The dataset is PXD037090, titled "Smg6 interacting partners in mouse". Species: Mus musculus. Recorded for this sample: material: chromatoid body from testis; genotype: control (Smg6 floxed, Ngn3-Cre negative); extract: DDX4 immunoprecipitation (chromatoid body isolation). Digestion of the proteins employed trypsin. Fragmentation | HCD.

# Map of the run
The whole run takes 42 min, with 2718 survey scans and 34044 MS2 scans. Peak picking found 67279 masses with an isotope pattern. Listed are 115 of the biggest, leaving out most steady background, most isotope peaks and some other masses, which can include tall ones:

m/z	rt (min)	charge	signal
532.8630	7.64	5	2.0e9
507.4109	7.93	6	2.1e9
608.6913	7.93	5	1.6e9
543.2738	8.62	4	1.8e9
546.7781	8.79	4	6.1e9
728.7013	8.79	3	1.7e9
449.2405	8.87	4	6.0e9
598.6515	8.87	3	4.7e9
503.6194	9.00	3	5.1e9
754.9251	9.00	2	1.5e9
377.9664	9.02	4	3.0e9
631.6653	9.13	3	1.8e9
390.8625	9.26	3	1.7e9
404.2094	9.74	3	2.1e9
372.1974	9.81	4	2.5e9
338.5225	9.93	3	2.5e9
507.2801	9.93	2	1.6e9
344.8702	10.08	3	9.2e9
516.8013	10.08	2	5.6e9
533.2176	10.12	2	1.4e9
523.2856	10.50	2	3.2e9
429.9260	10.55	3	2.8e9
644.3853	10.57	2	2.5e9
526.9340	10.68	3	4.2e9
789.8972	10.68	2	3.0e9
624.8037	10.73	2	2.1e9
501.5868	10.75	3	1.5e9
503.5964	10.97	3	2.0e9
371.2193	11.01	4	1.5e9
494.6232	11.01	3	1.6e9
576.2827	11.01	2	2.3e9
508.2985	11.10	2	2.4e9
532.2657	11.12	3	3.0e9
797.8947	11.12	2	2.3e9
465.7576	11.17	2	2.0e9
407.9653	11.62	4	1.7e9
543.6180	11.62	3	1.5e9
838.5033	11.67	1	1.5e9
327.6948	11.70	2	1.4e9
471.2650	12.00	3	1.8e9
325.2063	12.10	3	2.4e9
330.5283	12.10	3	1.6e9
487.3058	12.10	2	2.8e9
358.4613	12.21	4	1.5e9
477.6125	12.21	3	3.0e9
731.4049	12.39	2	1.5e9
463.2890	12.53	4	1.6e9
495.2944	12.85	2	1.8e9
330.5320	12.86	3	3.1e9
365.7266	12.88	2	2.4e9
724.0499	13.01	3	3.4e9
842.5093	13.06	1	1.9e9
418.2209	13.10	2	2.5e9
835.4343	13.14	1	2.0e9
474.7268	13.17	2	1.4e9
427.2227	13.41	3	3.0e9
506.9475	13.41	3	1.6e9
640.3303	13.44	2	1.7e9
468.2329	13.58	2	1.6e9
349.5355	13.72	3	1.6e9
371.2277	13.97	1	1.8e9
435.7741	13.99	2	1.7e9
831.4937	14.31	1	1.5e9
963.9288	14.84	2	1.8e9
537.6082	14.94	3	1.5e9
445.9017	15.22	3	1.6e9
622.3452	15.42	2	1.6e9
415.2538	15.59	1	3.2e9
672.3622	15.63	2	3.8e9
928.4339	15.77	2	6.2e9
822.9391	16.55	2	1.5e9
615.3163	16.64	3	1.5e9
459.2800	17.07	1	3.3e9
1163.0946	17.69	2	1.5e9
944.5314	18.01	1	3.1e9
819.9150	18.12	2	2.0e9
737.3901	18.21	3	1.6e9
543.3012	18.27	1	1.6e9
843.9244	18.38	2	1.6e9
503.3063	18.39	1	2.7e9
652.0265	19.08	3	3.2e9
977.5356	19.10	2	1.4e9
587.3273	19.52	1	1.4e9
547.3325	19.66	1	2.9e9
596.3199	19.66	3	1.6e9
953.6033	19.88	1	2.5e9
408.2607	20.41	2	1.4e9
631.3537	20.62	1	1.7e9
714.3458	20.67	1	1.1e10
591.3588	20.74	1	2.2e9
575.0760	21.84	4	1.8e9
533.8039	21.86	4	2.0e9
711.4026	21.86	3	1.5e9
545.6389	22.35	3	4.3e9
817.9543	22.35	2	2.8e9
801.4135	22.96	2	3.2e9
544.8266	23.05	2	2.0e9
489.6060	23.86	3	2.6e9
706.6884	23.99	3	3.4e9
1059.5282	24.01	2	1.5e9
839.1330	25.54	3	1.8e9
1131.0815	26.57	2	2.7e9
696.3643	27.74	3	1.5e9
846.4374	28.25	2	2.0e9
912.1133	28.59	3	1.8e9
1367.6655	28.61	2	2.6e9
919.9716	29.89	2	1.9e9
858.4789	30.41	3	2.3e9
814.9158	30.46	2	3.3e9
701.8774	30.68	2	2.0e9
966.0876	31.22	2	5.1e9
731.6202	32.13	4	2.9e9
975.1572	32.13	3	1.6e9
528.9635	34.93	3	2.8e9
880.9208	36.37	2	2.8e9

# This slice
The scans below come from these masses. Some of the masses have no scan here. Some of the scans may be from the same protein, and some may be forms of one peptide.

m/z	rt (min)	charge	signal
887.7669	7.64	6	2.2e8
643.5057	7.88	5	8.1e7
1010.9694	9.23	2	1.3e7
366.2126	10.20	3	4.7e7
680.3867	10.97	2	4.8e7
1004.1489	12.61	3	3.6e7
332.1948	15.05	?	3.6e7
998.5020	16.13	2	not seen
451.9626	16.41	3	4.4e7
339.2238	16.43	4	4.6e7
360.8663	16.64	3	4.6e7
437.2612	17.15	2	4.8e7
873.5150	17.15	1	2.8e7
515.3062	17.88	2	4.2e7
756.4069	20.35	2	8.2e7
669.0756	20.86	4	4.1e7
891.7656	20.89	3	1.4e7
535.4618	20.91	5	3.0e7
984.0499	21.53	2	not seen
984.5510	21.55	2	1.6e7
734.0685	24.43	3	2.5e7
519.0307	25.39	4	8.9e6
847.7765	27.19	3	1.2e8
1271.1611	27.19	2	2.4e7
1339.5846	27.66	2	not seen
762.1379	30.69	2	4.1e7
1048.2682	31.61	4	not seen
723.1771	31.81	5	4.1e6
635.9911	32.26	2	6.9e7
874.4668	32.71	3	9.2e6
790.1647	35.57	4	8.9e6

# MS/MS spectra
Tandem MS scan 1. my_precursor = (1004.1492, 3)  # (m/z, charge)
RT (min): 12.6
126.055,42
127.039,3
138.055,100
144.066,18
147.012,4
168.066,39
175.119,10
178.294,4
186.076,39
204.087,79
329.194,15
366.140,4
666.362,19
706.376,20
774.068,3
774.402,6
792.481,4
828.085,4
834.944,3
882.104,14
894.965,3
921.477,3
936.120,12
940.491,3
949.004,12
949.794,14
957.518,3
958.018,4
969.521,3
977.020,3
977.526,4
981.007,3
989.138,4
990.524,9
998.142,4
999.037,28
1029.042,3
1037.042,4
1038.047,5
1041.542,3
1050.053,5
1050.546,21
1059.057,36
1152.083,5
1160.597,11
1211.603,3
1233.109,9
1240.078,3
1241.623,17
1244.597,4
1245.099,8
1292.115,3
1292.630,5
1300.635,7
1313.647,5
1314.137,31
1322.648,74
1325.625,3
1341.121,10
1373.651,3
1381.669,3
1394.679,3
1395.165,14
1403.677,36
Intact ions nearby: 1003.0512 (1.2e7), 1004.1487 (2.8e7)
Best match: TARPPLREQQFN(HexNAc3Hex3)STIR picked at isotope +1 0.90
Annotated peaks:
138.055: oxonium HexNAc fragment
144.066: oxonium HexNAc fragment
168.066: oxonium HexNAc-2H2O
175.119: y1
186.076: oxonium HexNAc-H2O
204.087: oxonium HexNAc
329.194: b3
366.140: oxonium HexHexNAc
706.376: Y1+++
774.068: Y2+++
774.402: Y2+++ 13C
792.481: b7
828.085: Y3+++
882.104: Y4+++
936.120: Y5+++
957.518: Y0++
958.018: Y0++ 13C
1059.057: Y1++
1160.597: b10-NH3
1241.623: Y3++
1322.648: Y4++
1403.677: Y5++

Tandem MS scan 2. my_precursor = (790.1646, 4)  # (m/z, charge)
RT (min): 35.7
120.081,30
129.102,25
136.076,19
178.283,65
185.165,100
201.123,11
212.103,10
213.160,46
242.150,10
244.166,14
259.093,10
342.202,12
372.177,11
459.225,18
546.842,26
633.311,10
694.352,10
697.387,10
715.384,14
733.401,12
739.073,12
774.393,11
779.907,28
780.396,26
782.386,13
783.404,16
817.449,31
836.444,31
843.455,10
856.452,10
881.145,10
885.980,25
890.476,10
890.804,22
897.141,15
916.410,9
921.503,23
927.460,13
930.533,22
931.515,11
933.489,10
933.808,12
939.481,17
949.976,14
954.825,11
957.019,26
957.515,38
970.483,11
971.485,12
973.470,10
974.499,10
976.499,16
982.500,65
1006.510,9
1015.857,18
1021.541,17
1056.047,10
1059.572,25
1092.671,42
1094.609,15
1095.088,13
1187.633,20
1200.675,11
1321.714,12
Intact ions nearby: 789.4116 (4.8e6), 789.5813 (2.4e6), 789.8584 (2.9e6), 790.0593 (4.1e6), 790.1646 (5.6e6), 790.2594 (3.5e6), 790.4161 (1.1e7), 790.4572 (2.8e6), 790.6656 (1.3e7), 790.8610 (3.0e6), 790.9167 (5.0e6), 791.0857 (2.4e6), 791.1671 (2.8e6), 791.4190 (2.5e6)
Best match: LVEEQENKFQAAVIEELQELSNEALRK 0.99
Annotated peaks:
120.081: imm. F
129.102: y1-H2O
185.165: a2
201.123: internal-LS
213.160: b2
242.150: internal-LQ
259.093: internal-EE
342.202: b3
372.177: internal-IEE
694.352: b12++
715.384: y12++
779.907: y13++
817.449: y7
836.444: y14++
885.980: y15++
921.503: y16++
930.533: y8
939.481: y24+++
957.019: y17++
957.515: y17++ 13C
970.483: b8
971.485: b8 13C
982.500: y25+++
1059.572: y9
1187.633: y10

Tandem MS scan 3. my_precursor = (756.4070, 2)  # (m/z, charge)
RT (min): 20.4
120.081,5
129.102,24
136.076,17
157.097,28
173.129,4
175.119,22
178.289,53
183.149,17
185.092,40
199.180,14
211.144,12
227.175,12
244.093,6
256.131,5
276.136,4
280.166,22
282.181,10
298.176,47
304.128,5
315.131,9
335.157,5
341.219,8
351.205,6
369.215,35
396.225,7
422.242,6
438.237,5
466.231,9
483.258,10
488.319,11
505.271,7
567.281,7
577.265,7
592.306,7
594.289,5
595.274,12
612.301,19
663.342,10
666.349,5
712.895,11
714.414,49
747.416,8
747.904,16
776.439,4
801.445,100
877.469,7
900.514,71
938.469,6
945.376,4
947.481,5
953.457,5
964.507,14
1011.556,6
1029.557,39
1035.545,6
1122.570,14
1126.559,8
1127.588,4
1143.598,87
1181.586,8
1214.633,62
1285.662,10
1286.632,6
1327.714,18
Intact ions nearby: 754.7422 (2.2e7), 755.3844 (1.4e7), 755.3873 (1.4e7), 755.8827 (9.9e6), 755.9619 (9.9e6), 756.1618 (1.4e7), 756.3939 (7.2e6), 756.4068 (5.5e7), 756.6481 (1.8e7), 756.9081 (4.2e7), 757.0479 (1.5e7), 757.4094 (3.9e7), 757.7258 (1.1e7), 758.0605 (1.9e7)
Best match: SPLANEVSPETVLR 0.99
Annotated peaks:
157.097: a2
175.119: y1
183.149: internal-PL-CO
185.092: b2
211.144: internal-PL
244.093: internal-NE
280.166: b3-H2O
282.181: internal-PLA
298.176: b3
315.131: internal-ANE
341.219: a4
351.205: b4-H2O
369.215: b4
396.225: internal-PLAN
466.231: b5-NH3
483.258: b5
488.319: y4
594.289: b6-H2O
595.274: b6-NH3
612.301: b6
712.895: y13++
714.414: y6
801.445: y7
900.514: y8
1029.557: y9
1143.598: y10
1214.633: y11
1327.714: y12

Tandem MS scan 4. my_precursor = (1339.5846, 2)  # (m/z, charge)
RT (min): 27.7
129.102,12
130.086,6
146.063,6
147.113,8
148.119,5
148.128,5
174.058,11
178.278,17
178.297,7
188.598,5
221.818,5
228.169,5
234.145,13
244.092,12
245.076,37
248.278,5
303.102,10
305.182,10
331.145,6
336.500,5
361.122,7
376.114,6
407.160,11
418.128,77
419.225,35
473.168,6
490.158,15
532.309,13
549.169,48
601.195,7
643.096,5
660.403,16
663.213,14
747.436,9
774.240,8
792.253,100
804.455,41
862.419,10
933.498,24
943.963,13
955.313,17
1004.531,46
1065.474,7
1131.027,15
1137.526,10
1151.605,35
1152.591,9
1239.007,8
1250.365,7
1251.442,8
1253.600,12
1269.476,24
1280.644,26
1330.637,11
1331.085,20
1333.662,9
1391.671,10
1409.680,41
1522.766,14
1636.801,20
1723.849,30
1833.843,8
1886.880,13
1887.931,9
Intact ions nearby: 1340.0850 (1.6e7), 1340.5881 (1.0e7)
Best match: (ac)-MEDMNEYSNIEEFAEGSKINASK 0.99
Annotated peaks:
129.102: y1-H2O
130.086: y1-NH3
146.063: a1
147.113: y1
174.058: b1
234.145: y2
244.092: internal-NE
245.076: internal-ED
303.102: b2
305.182: y3
376.114: internal-EDM
418.128: b3
419.225: y4
490.158: internal-EDMN
532.309: y5
549.169: b4
660.403: y6
663.213: b5
747.436: y7
774.240: b6-H2O
792.253: b6
804.455: y8
862.419: y16++
933.498: y9
943.963: y17++
955.313: b7
1004.531: y10
1131.027: y20++
1151.605: y11
1269.476: b10
1280.644: y12
1331.085: p-NH3++
1391.671: y13-H2O
1409.680: y13
1522.766: y14
1636.801: y15
1723.849: y16

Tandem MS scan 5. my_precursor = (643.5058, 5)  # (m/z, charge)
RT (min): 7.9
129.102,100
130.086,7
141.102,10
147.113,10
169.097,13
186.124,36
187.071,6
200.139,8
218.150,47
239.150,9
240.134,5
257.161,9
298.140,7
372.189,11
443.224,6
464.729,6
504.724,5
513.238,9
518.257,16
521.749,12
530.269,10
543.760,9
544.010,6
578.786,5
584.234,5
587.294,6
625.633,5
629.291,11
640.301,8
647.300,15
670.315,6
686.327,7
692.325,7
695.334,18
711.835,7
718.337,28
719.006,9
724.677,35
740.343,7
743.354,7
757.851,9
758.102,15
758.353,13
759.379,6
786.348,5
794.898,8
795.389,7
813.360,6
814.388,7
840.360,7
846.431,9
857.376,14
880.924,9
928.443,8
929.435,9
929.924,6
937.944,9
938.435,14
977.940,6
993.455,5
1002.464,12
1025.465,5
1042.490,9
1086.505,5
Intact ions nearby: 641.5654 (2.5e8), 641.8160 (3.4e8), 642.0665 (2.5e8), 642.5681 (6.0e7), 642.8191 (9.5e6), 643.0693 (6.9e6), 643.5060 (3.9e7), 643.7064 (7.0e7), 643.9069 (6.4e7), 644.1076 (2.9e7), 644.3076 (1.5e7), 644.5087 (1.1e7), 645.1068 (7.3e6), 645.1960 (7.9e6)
Best match: none found

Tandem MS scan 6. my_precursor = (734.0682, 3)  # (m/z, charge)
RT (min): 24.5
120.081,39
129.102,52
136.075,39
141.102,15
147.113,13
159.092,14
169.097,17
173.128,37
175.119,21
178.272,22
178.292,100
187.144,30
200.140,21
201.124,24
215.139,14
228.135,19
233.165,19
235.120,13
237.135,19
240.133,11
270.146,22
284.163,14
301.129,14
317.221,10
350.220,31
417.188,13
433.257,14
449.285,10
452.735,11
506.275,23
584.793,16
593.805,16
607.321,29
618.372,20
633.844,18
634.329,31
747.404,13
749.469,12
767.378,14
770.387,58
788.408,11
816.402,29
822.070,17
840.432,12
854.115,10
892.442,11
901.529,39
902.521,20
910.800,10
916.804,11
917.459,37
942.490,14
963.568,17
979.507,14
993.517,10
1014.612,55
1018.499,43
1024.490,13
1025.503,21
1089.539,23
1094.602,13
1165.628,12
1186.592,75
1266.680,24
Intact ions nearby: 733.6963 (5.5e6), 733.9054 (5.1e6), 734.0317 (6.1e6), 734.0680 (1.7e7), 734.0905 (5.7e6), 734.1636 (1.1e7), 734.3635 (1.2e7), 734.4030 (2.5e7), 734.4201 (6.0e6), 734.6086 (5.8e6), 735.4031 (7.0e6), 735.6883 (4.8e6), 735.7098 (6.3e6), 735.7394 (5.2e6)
Best match: GKPHVVPSVLPATFYTPFSR 0.99
Annotated peaks:
120.081: imm. F
136.075: imm. Y
169.097: b2-NH3
175.119: y1
270.146: internal-PAT
284.163: internal-VPS
433.257: internal-PHVV
506.275: y4
584.793: y10-H2O++
593.805: y10++
607.321: y5
618.372: b6
770.387: y6
901.529: b9
917.459: y7
1014.612: b10
1018.499: y8
1089.539: y9
1186.592: y10

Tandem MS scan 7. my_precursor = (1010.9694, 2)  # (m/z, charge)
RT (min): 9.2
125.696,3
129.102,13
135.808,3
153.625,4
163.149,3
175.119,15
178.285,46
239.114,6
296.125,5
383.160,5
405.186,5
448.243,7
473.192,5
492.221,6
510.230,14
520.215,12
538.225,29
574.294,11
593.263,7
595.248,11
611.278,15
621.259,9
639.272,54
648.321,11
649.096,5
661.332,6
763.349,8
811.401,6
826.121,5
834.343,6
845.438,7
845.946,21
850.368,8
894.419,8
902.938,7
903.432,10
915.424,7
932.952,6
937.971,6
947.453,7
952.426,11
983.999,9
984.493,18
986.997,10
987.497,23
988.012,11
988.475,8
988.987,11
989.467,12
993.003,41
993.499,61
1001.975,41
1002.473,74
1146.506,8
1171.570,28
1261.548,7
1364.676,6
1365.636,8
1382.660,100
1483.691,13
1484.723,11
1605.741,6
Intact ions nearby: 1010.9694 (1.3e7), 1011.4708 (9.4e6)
Best match: (ac)-SSPSHTPNPSPTQSPSQSR 0.90
Annotated peaks:
175.119: y1
239.114: internal-HT
296.125: b3-H2O
383.160: b4-H2O
510.230: a5
520.215: b5-H2O
538.225: b5
574.294: y5
611.278: a6
621.259: b6-H2O
639.272: b6
661.332: y6
850.368: b8
894.419: y17-NH3++
902.938: y17++
903.432: y17++ 13C
1001.975: p-H2O++
1002.473: p-H2O++ 13C
1171.570: y11
1365.636: y13-NH3
1382.660: y13

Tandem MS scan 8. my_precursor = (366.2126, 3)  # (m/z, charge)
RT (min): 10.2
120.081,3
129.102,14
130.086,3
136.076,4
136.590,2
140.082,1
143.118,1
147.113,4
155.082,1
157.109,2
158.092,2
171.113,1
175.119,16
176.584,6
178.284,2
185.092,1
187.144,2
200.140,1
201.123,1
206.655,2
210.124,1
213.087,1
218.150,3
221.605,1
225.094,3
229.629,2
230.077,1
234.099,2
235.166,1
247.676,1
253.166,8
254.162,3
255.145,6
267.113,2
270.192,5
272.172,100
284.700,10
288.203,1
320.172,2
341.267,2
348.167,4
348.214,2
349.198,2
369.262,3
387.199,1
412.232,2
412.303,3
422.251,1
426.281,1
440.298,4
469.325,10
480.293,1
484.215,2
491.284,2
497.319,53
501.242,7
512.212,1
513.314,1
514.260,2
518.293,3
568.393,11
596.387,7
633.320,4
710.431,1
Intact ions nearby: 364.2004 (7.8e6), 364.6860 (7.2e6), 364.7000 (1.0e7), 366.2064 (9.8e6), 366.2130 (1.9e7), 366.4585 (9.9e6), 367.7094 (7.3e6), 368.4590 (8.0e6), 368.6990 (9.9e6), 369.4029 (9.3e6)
Best match: LRVAGVNDPR 0.99
Annotated peaks:
136.590: y2++
143.118: internal-VA-CO
157.109: y1-H2O
158.092: y1-NH3
171.113: internal-VA
175.119: y1
185.092: internal-DP-CO
213.087: internal-DP
230.077: internal-ND
253.166: b2-NH3
254.162: y2-H2O
255.145: y2-NH3
270.192: b2
272.172: y2
341.267: a3
369.262: b3
387.199: y3
412.303: a4
440.298: b4
469.325: a5
480.293: b5-NH3
484.215: y4-NH3
497.319: b5
501.242: y4
568.393: a6
596.387: b6
710.431: b7

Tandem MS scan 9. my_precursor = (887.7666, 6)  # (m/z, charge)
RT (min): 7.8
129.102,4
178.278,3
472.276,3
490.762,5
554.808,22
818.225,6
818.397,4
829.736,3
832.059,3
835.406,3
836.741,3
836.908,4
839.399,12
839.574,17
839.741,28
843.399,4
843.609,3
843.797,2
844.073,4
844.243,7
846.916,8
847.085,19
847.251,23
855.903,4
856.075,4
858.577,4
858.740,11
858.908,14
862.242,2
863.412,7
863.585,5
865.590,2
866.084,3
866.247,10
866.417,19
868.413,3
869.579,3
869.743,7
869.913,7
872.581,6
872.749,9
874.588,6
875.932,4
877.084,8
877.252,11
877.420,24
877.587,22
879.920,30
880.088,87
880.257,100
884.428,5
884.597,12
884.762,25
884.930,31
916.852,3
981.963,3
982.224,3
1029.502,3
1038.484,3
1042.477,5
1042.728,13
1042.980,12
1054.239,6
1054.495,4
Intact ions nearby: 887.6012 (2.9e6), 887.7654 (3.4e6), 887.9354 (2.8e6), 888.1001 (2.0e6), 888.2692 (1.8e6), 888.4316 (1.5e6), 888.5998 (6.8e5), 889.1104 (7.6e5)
Best match: no confident match

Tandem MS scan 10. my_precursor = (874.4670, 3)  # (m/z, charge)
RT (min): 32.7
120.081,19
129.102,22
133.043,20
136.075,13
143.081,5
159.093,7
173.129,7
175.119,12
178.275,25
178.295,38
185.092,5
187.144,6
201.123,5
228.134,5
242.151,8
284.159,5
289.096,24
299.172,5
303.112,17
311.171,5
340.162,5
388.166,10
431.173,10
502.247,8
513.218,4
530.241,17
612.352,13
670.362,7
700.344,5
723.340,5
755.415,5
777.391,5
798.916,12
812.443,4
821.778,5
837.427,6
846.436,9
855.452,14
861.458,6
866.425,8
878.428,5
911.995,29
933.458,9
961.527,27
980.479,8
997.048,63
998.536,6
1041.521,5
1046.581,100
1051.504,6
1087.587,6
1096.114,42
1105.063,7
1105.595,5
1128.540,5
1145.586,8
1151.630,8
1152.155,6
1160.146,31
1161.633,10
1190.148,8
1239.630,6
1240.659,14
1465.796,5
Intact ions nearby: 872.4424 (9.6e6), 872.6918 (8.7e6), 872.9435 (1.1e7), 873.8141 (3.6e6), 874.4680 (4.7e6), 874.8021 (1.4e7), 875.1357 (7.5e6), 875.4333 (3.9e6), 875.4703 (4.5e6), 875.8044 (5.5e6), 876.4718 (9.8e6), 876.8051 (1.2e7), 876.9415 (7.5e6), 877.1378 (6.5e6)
Best match: AAC(cam)QVVAVLLEEDRLAAGPSWIPR 0.99
Annotated peaks:
133.043: imm. C(cam)
143.081: b2
159.093: imm. W
175.119: y1
185.092: internal-PS
228.134: internal-QV
289.096: internal-C(cam)Q
303.112: b3
388.166: internal-C(cam)QV
431.173: b4
502.247: a5
513.218: b5-NH3
530.241: b5
612.352: y11++
700.344: b7
755.415: y6
798.916: y14++
812.443: y7
855.452: y15++
911.995: y16++
961.527: y17++
997.048: y18++
1046.581: y19++
1096.114: y20++
1151.630: y21-NH3++
1160.146: y21++

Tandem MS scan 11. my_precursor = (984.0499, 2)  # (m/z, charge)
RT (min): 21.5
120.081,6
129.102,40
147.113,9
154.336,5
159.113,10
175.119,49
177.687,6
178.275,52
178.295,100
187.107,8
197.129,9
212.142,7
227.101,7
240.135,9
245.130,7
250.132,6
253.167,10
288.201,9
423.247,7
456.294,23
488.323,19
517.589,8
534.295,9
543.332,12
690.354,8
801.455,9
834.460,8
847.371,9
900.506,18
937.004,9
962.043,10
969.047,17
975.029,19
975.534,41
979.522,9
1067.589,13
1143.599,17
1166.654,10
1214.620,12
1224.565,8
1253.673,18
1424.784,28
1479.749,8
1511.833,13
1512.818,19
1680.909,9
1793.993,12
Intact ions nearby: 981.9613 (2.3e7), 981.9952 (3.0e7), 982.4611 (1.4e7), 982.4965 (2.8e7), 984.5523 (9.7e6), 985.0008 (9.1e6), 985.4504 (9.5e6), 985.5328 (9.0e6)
Compared with scan 3, this peptide measures about 455.29 Da heavier. Shared peaks include scan 3's y1, y4, y7, y8, y10 and y11. Moved by the same mass: that scan's b6 to 1067.589 (b10 here).
Best match: SVIRSPLANEVSPETVLR 0.99
Annotated peaks:
159.113: a2
175.119: y1
187.107: b2
227.101: internal-PE
288.201: y2
456.294: b4
488.323: y4
534.295: b10++
543.332: b5
801.455: y7
834.460: y15++
900.506: y8
975.029: p-H2O++
975.534: p-NH3++
1067.589: b10
1143.599: y10
1166.654: b11
1214.620: y11
1253.673: b12
1424.784: y13
1511.833: y14

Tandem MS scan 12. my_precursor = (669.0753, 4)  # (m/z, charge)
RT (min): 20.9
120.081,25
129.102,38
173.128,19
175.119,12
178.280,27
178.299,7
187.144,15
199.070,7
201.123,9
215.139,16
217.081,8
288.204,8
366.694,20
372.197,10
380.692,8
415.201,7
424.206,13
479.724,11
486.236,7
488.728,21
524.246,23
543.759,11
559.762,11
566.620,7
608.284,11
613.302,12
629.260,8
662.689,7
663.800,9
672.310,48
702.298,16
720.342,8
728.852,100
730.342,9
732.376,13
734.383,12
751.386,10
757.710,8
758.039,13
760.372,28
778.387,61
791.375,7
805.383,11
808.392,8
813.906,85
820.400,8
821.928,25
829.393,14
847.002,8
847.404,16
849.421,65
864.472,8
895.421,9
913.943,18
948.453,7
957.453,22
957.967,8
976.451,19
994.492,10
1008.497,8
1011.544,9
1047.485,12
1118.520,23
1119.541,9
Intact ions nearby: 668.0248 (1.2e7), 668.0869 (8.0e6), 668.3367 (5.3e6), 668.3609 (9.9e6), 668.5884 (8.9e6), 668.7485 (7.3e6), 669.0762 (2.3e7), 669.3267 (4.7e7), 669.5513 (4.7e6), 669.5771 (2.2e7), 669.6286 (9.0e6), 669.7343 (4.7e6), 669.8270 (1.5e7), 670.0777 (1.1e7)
Best match: SQRPSGFSEAAVLQEIRDHC(cam)TER 0.99
Annotated peaks:
120.081: imm. F
175.119: y1
199.070: b2-NH3
217.081: internal-SE
372.197: b3
380.692: b7++
415.201: b8-H2O++
424.206: b8++
479.724: b9-H2O++
486.236: y11+++
488.728: b9++
524.246: b10++
543.759: y8++
559.762: b11++
566.620: y14+++
608.284: y9++
613.302: b6
663.800: y10-NH3++
672.310: y10++
702.298: y5
720.342: y11-NH3++
728.852: y11++
732.376: a7
760.372: b7
778.387: y12++
805.383: y13-NH3++
813.906: y13++
829.393: b8-H2O
847.404: b8
849.421: y14++
913.943: y15++
948.453: y16-H2O++
957.453: y16++
976.451: b9
1047.485: b10
1118.520: b11

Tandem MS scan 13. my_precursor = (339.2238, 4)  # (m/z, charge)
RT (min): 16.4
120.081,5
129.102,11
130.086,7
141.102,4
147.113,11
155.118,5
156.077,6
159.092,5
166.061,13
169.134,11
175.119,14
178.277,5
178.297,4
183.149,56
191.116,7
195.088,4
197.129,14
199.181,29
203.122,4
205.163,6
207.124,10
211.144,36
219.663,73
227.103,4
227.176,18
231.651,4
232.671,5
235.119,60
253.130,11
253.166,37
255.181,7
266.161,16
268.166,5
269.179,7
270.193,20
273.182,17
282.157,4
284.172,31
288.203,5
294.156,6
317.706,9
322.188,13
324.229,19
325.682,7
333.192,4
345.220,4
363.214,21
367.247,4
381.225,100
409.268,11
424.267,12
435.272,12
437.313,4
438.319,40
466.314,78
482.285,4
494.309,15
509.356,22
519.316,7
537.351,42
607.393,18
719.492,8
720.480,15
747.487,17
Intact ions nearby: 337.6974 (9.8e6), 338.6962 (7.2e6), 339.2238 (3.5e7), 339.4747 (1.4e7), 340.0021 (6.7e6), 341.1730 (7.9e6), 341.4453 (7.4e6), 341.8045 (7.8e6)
Best match: IRPVAPLLIPHK 0.99
Annotated peaks:
129.102: y1-H2O
130.086: y1-NH3
147.113: y1
169.134: internal-PV-CO
175.119: b3-H2O++
183.149: internal-PL-CO
191.116: y3++
197.129: internal-PV
199.181: internal-LL-CO
207.124: internal-PH-CO
211.144: internal-PL
227.176: internal-LL
235.119: internal-PH
253.166: b2-NH3
266.161: y2-H2O
268.166: internal-PVA
269.179: b5++
270.193: b2
273.182: y7+++
284.172: y2
317.706: b6++
324.229: internal-PLL
363.214: y3-H2O
367.247: b3
381.225: y3
409.268: y7++
424.267: internal-RPVA
437.313: internal-PLLI
438.319: a4
466.314: b4
494.309: y4
509.356: a5
537.351: b5
607.393: y5
719.492: a7
720.480: y6
747.487: b7

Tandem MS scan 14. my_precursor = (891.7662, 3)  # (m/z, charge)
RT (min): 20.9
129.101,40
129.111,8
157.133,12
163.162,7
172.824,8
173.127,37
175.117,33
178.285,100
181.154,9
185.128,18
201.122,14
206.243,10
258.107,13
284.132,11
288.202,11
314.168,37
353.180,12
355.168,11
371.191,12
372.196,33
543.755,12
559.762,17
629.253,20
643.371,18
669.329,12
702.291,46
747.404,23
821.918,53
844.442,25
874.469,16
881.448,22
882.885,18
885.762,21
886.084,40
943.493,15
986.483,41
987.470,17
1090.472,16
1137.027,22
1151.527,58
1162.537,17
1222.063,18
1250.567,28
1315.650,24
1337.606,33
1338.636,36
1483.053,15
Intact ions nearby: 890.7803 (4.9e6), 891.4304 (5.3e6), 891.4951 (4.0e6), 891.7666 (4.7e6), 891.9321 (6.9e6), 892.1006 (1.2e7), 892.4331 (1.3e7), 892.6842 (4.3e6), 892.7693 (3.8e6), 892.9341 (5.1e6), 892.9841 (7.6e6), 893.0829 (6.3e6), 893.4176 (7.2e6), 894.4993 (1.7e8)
Same neutral mass as scan 12, at another charge and at about the same time. Recurring here: that scan's b3, b11++, y1, y5 and y8++.
Best match: SQRPSGFSEAAVLQEIRDHC(cam)TER 0.60
Annotated peaks:
129.111: imm. R
175.117: y1
353.180: internal-LQE-H2O
355.168: b3-NH3
371.191: internal-LQE
372.196: b3
543.755: y8++
559.762: b11++
702.291: y5
885.762: p-H2O+++
886.084: p-NH3+++
986.483: b18++
1151.527: y20++

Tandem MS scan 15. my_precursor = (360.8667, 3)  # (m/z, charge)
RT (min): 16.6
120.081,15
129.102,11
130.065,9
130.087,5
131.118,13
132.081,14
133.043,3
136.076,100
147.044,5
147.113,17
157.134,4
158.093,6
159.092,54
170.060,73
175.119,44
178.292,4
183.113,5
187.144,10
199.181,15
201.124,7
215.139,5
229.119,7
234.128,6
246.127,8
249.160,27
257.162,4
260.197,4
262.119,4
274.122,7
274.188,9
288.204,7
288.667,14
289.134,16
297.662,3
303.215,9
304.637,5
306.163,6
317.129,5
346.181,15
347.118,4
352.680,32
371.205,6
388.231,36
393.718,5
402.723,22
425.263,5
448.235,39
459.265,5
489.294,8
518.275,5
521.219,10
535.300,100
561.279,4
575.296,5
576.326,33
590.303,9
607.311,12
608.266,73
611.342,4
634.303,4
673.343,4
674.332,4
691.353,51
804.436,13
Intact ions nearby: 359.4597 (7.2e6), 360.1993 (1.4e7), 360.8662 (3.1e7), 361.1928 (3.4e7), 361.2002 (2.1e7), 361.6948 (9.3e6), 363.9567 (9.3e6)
Best match: YILDSWKR 0.99
Annotated peaks:
136.076: imm. Y
158.093: y1-NH3
159.092: imm. W
175.119: y1
249.160: a2
288.667: y4++
303.215: y2
346.181: y5++
393.718: y6-H2O++
402.723: y6++
459.265: y7++
489.294: y3
576.326: y4
673.343: y5-H2O
674.332: y5-NH3
691.353: y5
804.436: y6

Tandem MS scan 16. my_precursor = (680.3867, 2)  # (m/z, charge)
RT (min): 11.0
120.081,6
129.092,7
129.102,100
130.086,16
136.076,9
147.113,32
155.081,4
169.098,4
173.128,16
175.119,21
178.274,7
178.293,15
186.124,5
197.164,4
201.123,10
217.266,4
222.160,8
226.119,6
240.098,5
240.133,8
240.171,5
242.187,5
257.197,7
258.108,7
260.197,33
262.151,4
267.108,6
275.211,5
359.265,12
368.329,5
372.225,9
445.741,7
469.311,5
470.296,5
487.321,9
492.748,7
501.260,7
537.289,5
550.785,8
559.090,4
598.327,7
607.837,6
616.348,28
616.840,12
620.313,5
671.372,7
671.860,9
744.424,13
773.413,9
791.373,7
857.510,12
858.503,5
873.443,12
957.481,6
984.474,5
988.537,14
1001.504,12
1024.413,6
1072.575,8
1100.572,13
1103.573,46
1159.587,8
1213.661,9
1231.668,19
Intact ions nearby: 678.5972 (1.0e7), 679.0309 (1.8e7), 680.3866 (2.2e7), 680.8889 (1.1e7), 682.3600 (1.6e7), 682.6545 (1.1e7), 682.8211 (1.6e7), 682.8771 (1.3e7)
Best match: KKDMLQEQVLK 0.99
Annotated peaks:
129.102: y1-H2O
130.086: y1-NH3
147.113: y1
240.098: internal-QE-H2O
240.171: b2-NH3
242.187: y2-H2O
257.197: b2
258.108: internal-QE
260.197: y2
359.265: y3
372.225: b3
469.311: y4-H2O
470.296: y4-NH3
487.321: y4
492.748: b8-NH3++
501.260: b8++
550.785: b9++
598.327: b5-H2O
616.348: b5
671.372: p-H2O++
671.860: p-NH3++
744.424: y6
857.510: y7
873.443: b7
984.474: b8-NH3
988.537: y8
1001.504: b8
1072.575: a9
1100.572: b9
1103.573: y9
1213.661: b10
1231.668: y10

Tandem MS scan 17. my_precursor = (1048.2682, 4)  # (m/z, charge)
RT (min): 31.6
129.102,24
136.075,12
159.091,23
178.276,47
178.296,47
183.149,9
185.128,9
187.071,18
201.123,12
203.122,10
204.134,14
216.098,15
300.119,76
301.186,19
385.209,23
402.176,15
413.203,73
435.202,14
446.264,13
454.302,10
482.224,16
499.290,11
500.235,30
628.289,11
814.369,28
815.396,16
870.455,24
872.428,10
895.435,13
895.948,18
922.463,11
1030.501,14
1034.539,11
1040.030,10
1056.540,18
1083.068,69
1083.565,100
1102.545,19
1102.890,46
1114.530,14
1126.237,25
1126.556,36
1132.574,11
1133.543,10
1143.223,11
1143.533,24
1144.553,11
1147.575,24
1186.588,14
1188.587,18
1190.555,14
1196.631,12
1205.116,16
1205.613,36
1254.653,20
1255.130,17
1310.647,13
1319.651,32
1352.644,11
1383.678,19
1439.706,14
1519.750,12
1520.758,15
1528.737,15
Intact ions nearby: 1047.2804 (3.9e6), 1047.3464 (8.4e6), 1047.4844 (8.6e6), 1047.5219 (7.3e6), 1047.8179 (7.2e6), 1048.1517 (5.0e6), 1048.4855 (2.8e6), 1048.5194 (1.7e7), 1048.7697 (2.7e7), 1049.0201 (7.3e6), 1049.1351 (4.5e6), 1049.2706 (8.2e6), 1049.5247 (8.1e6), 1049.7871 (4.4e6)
Best match: (ac)-AADISQWAGPLC(cam)LQEVDEPPQHALRVDYAGVTVDELGK 0.90
Annotated peaks:
129.102: y1-H2O
136.075: imm. Y
159.091: imm. W
185.128: internal-AL
187.071: internal-AD
201.123: internal-IS
204.134: y2
216.098: internal-SQ
300.119: b3
385.209: a4
402.176: internal-SQW
413.203: b4
446.264: y4
482.224: b5-H2O
500.235: b5
628.289: b6
814.369: b7
922.463: y25+++
1034.539: y19++
1083.068: y20++
1083.565: y29+++
1102.545: y30+++
1126.237: y31+++
1147.575: y21++
1205.116: y22++
1205.613: y22++ 13C
1254.653: y23++
1310.647: y24-NH3++
1439.706: y26++
1519.750: y27++

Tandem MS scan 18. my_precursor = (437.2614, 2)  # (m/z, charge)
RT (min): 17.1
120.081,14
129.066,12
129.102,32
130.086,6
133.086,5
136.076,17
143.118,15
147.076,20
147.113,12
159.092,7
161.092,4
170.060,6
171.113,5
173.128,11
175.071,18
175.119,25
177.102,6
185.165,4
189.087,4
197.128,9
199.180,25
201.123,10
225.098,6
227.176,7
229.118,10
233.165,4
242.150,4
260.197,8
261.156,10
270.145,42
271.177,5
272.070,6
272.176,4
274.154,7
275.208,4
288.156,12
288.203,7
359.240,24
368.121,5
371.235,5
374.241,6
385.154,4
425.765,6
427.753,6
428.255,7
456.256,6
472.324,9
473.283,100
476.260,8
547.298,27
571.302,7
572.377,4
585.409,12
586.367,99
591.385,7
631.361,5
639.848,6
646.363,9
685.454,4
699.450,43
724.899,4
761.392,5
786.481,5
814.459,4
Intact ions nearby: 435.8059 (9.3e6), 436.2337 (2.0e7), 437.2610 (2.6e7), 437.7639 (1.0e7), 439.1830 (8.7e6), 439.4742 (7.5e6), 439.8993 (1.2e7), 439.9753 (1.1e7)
Best match: SSLINALR 0.99
Annotated peaks:
147.076: a2
173.128: internal-SL-CO
175.071: b2
175.119: y1
199.180: internal-LI-CO
201.123: internal-SL
227.176: internal-LI
270.145: b3-H2O
271.177: y2-NH3
288.156: b3
288.203: y2
359.240: y3
428.255: p-H2O++
456.256: y4-NH3
473.283: y4
586.367: y5
699.450: y6
786.481: y7

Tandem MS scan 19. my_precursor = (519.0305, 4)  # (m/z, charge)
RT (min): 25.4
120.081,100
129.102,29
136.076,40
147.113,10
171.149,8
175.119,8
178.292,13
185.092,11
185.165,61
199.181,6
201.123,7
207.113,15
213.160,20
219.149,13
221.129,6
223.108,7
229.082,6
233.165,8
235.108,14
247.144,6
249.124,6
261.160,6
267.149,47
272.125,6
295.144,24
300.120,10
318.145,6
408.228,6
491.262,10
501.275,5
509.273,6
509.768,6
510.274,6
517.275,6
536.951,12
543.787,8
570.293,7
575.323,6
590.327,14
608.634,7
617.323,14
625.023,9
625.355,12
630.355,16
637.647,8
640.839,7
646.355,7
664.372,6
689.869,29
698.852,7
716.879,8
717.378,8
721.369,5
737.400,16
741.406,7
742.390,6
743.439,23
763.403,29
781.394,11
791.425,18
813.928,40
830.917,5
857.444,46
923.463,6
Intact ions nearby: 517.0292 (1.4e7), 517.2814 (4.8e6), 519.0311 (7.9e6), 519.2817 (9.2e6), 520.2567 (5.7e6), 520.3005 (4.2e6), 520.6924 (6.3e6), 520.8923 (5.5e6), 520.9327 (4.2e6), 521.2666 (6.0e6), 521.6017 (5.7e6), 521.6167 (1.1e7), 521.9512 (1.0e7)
Best match: LVFSTFSLFRDDQKLEK 0.90
Annotated peaks:
120.081: imm. F
129.102: y1-H2O
147.113: y1
185.165: a2
213.160: b2
509.273: y12+++
646.355: y10++
689.869: y11++
763.403: y12++
813.928: y13++
857.444: y14++

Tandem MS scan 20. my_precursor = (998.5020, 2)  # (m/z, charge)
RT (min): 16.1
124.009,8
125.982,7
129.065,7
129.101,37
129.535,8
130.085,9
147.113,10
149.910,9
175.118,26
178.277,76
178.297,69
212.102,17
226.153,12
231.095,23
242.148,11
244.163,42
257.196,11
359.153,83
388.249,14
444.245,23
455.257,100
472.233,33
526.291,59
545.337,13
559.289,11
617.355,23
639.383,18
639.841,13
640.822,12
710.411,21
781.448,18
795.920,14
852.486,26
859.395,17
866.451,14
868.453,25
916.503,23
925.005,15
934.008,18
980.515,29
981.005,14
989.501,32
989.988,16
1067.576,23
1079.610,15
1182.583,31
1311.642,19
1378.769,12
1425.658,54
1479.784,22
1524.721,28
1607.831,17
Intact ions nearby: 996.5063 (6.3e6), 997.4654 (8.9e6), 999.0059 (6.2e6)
Best match: TEQIVNEDSQAAALAPNPK 0.99
Annotated peaks:
129.101: y1-H2O
130.085: y1-NH3
147.113: y1
212.102: internal-PN
226.153: y2-H2O
231.095: b2
242.148: internal-QI
244.163: y2
359.153: b3
455.257: y4
472.233: b4
526.291: y5
710.411: y7
781.448: y8
852.486: y9
989.988: p-NH3++
1067.576: y11
1311.642: y13

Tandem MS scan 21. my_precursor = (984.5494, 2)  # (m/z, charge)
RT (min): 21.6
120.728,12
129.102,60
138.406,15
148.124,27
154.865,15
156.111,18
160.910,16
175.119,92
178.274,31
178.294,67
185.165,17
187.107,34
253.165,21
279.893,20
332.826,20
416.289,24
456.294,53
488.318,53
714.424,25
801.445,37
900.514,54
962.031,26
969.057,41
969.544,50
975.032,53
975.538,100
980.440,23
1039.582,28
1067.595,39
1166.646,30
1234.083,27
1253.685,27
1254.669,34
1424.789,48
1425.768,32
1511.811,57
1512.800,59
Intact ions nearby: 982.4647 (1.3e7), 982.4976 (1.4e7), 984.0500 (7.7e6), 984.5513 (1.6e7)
Best match: SVIRSPLANEVSPETVLR picked at isotope +1 0.90
Annotated peaks:
175.119: y1
187.107: b2
456.294: b4
488.318: y4
714.424: y6
801.445: y7
900.514: y8
975.032: p-H2O++
975.538: p-NH3++
1067.595: b10
1166.646: b11
1253.685: b12
1424.789: y13
1511.811: y14

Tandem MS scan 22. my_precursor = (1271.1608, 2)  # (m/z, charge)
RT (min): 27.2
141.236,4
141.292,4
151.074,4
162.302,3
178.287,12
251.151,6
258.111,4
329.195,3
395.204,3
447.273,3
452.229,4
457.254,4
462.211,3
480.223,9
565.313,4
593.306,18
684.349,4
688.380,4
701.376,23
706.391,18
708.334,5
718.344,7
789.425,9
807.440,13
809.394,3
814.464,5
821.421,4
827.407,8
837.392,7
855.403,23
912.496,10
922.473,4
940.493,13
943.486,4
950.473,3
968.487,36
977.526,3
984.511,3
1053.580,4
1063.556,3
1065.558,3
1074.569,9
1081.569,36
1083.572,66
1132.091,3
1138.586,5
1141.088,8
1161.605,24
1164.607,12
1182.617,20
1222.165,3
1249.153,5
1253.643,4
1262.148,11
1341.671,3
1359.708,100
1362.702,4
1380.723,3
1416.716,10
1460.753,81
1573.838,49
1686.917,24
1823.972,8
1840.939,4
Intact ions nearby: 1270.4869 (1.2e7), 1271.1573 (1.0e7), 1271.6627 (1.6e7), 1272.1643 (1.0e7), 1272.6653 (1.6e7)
Best match: FLDPTGSHLITPTPSYLPFGAGPR 0.99
Annotated peaks:
251.151: internal-HL
329.195: y3
395.204: internal-GSHL
457.254: y5
480.223: internal-PTGSH
593.306: internal-PTGSHL
684.349: y7-NH3
701.376: y7
718.344: b7
814.464: y8
827.407: a8
837.392: b8-H2O
855.403: b8
912.496: y17++
940.493: a9
950.473: b9-H2O
968.487: b9
977.526: y9
984.511: y19++
1053.580: a10
1063.556: b10-H2O
1074.569: y21-H2O++
1081.569: b10
1083.572: y21++
1132.091: y22-H2O++
1141.088: y22++
1161.605: y11
1164.607: b11-H2O
1182.617: b11
1262.148: p-H2O++
1359.708: y13
1362.702: b13-H2O
1380.723: b13
1460.753: y14
1573.838: y15
1686.917: y16
1823.972: y17
1840.939: b17

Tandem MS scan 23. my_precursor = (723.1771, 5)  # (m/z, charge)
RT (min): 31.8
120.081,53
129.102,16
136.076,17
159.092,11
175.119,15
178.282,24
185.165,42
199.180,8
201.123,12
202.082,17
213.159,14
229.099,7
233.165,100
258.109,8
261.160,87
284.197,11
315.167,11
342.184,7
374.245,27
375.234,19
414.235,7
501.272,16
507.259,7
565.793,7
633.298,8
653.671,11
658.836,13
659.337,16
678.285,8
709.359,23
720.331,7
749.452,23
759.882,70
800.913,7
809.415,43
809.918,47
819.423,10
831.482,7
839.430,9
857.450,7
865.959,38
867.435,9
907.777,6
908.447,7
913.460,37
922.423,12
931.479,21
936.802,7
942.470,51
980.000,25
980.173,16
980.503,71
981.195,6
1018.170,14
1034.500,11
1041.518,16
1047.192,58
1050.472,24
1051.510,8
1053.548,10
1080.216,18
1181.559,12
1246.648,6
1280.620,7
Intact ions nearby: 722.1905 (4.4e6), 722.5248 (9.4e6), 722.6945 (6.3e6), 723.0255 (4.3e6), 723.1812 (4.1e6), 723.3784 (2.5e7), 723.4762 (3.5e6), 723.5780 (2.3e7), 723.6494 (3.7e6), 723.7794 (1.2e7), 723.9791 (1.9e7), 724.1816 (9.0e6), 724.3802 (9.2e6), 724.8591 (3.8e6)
Best match: IFLVSNLSPTRYDFPMLVTTWEHDLPAHRR 0.99
Annotated peaks:
120.081: imm. F
136.076: imm. Y
159.092: imm. W
175.119: y1
185.165: internal-LV-CO
201.123: internal-LS
202.082: internal-SN
213.159: internal-LV
229.099: internal-PM
233.165: a2
261.160: b2
315.167: internal-SNL
342.184: internal-PML
374.245: b3
375.234: y6++
414.235: internal-LVSN
501.272: y8++
565.793: y9++
633.298: internal-PTRYD
653.671: y16+++
658.836: y10++
659.337: y10++ 13C
709.359: y11++
749.452: y6
759.882: y12++
800.913: y13-NH3++
809.415: y13++
809.918: y13++ 13C
857.450: y14-NH3++
865.959: y14++
913.460: y22+++
931.479: y15++
942.470: y23+++
980.000: y16++
980.173: y24+++
1018.170: y25+++
1047.192: y26+++
1053.548: y17++
1080.216: y27+++

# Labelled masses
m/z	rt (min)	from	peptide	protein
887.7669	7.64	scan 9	unassigned	-
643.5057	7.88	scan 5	unassigned	-
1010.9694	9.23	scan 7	(ac)-SSPSHTPNPSPTQSPSQSR	St6galnac2
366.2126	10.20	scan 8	LRVAGVNDPR	Irgc
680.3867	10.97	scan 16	KKDMLQEQVLK	Irgc
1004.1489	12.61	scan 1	TARPPLREQQFN(HexNAc3Hex3)STIR picked at isotope +1	-
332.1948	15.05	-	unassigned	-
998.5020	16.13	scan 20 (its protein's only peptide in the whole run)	TEQIVNEDSQAAALAPNPK	Rif1 (rests on one peptide)
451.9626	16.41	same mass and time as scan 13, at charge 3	IRPVAPLLIPHK	Cyp17a1
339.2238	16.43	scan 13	IRPVAPLLIPHK	Cyp17a1
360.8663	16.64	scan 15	YILDSWKR	Irgc
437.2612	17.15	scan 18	SSLINALR	Irgc
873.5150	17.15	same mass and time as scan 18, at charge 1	SSLINALR	Irgc
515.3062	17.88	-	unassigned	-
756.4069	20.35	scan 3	SPLANEVSPETVLR	Irgc
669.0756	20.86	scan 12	SQRPSGFSEAAVLQEIRDHC(cam)TER	Irgc
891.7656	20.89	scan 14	SQRPSGFSEAAVLQEIRDHC(cam)TER (uncertain)	Irgc, if the peptide is right
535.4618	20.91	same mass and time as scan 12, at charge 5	SQRPSGFSEAAVLQEIRDHC(cam)TER	Irgc
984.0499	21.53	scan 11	SVIRSPLANEVSPETVLR	Irgc
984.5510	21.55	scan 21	SVIRSPLANEVSPETVLR picked at isotope +1	Irgc
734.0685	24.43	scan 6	GKPHVVPSVLPATFYTPFSR	St6galnac2
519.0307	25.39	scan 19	LVFSTFSLFRDDQKLEK	Cyp17a1
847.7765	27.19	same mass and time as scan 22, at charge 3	FLDPTGSHLITPTPSYLPFGAGPR	Cyp17a1
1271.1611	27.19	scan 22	FLDPTGSHLITPTPSYLPFGAGPR	Cyp17a1
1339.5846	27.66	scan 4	(ac)-MEDMNEYSNIEEFAEGSKINASK	Hnrnpdl
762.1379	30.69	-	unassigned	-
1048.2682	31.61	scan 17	(ac)-AADISQWAGPLC(cam)LQEVDEPPQHALRVDYAGVTVDELGK	Pebp1
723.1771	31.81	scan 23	IFLVSNLSPTRYDFPMLVTTWEHDLPAHRR	Irgc
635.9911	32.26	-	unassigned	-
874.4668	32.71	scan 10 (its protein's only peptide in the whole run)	AAC(cam)QVVAVLLEEDRLAAGPSWIPR	Dync2i1 (rests on one peptide)
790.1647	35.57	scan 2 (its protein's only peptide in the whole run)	LVEEQENKFQAAVIEELQELSNEALRK	Capza3 (rests on one peptide)

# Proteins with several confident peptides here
- Scans 3, 8, 11, 12, 15, 16, 18, 21 and 23: 8 peptides of Immunity related GTPase cinema (Irgc, D3Z720). These scans cover residues 66-73, 177-239, 257-267, 326-343 and 449-456 of its 463 residues. Scan 14 may belong here too.
- Scans 6 and 7: 2 peptides of Alpha-N-acetylgalactosaminide alpha-2,6-sialyltransferase 2 (St6galnac2, C0J8I2). These scans cover residues 2-20 and 234-253 of its 289 residues.
- Scans 13, 19 and 22: 3 peptides of Steroid 17-alpha-hydroxylase/17,20 lyase (Cyp17a1, P27786). These scans cover residues 127-143, 362-373 and 416-439 of its 507 residues.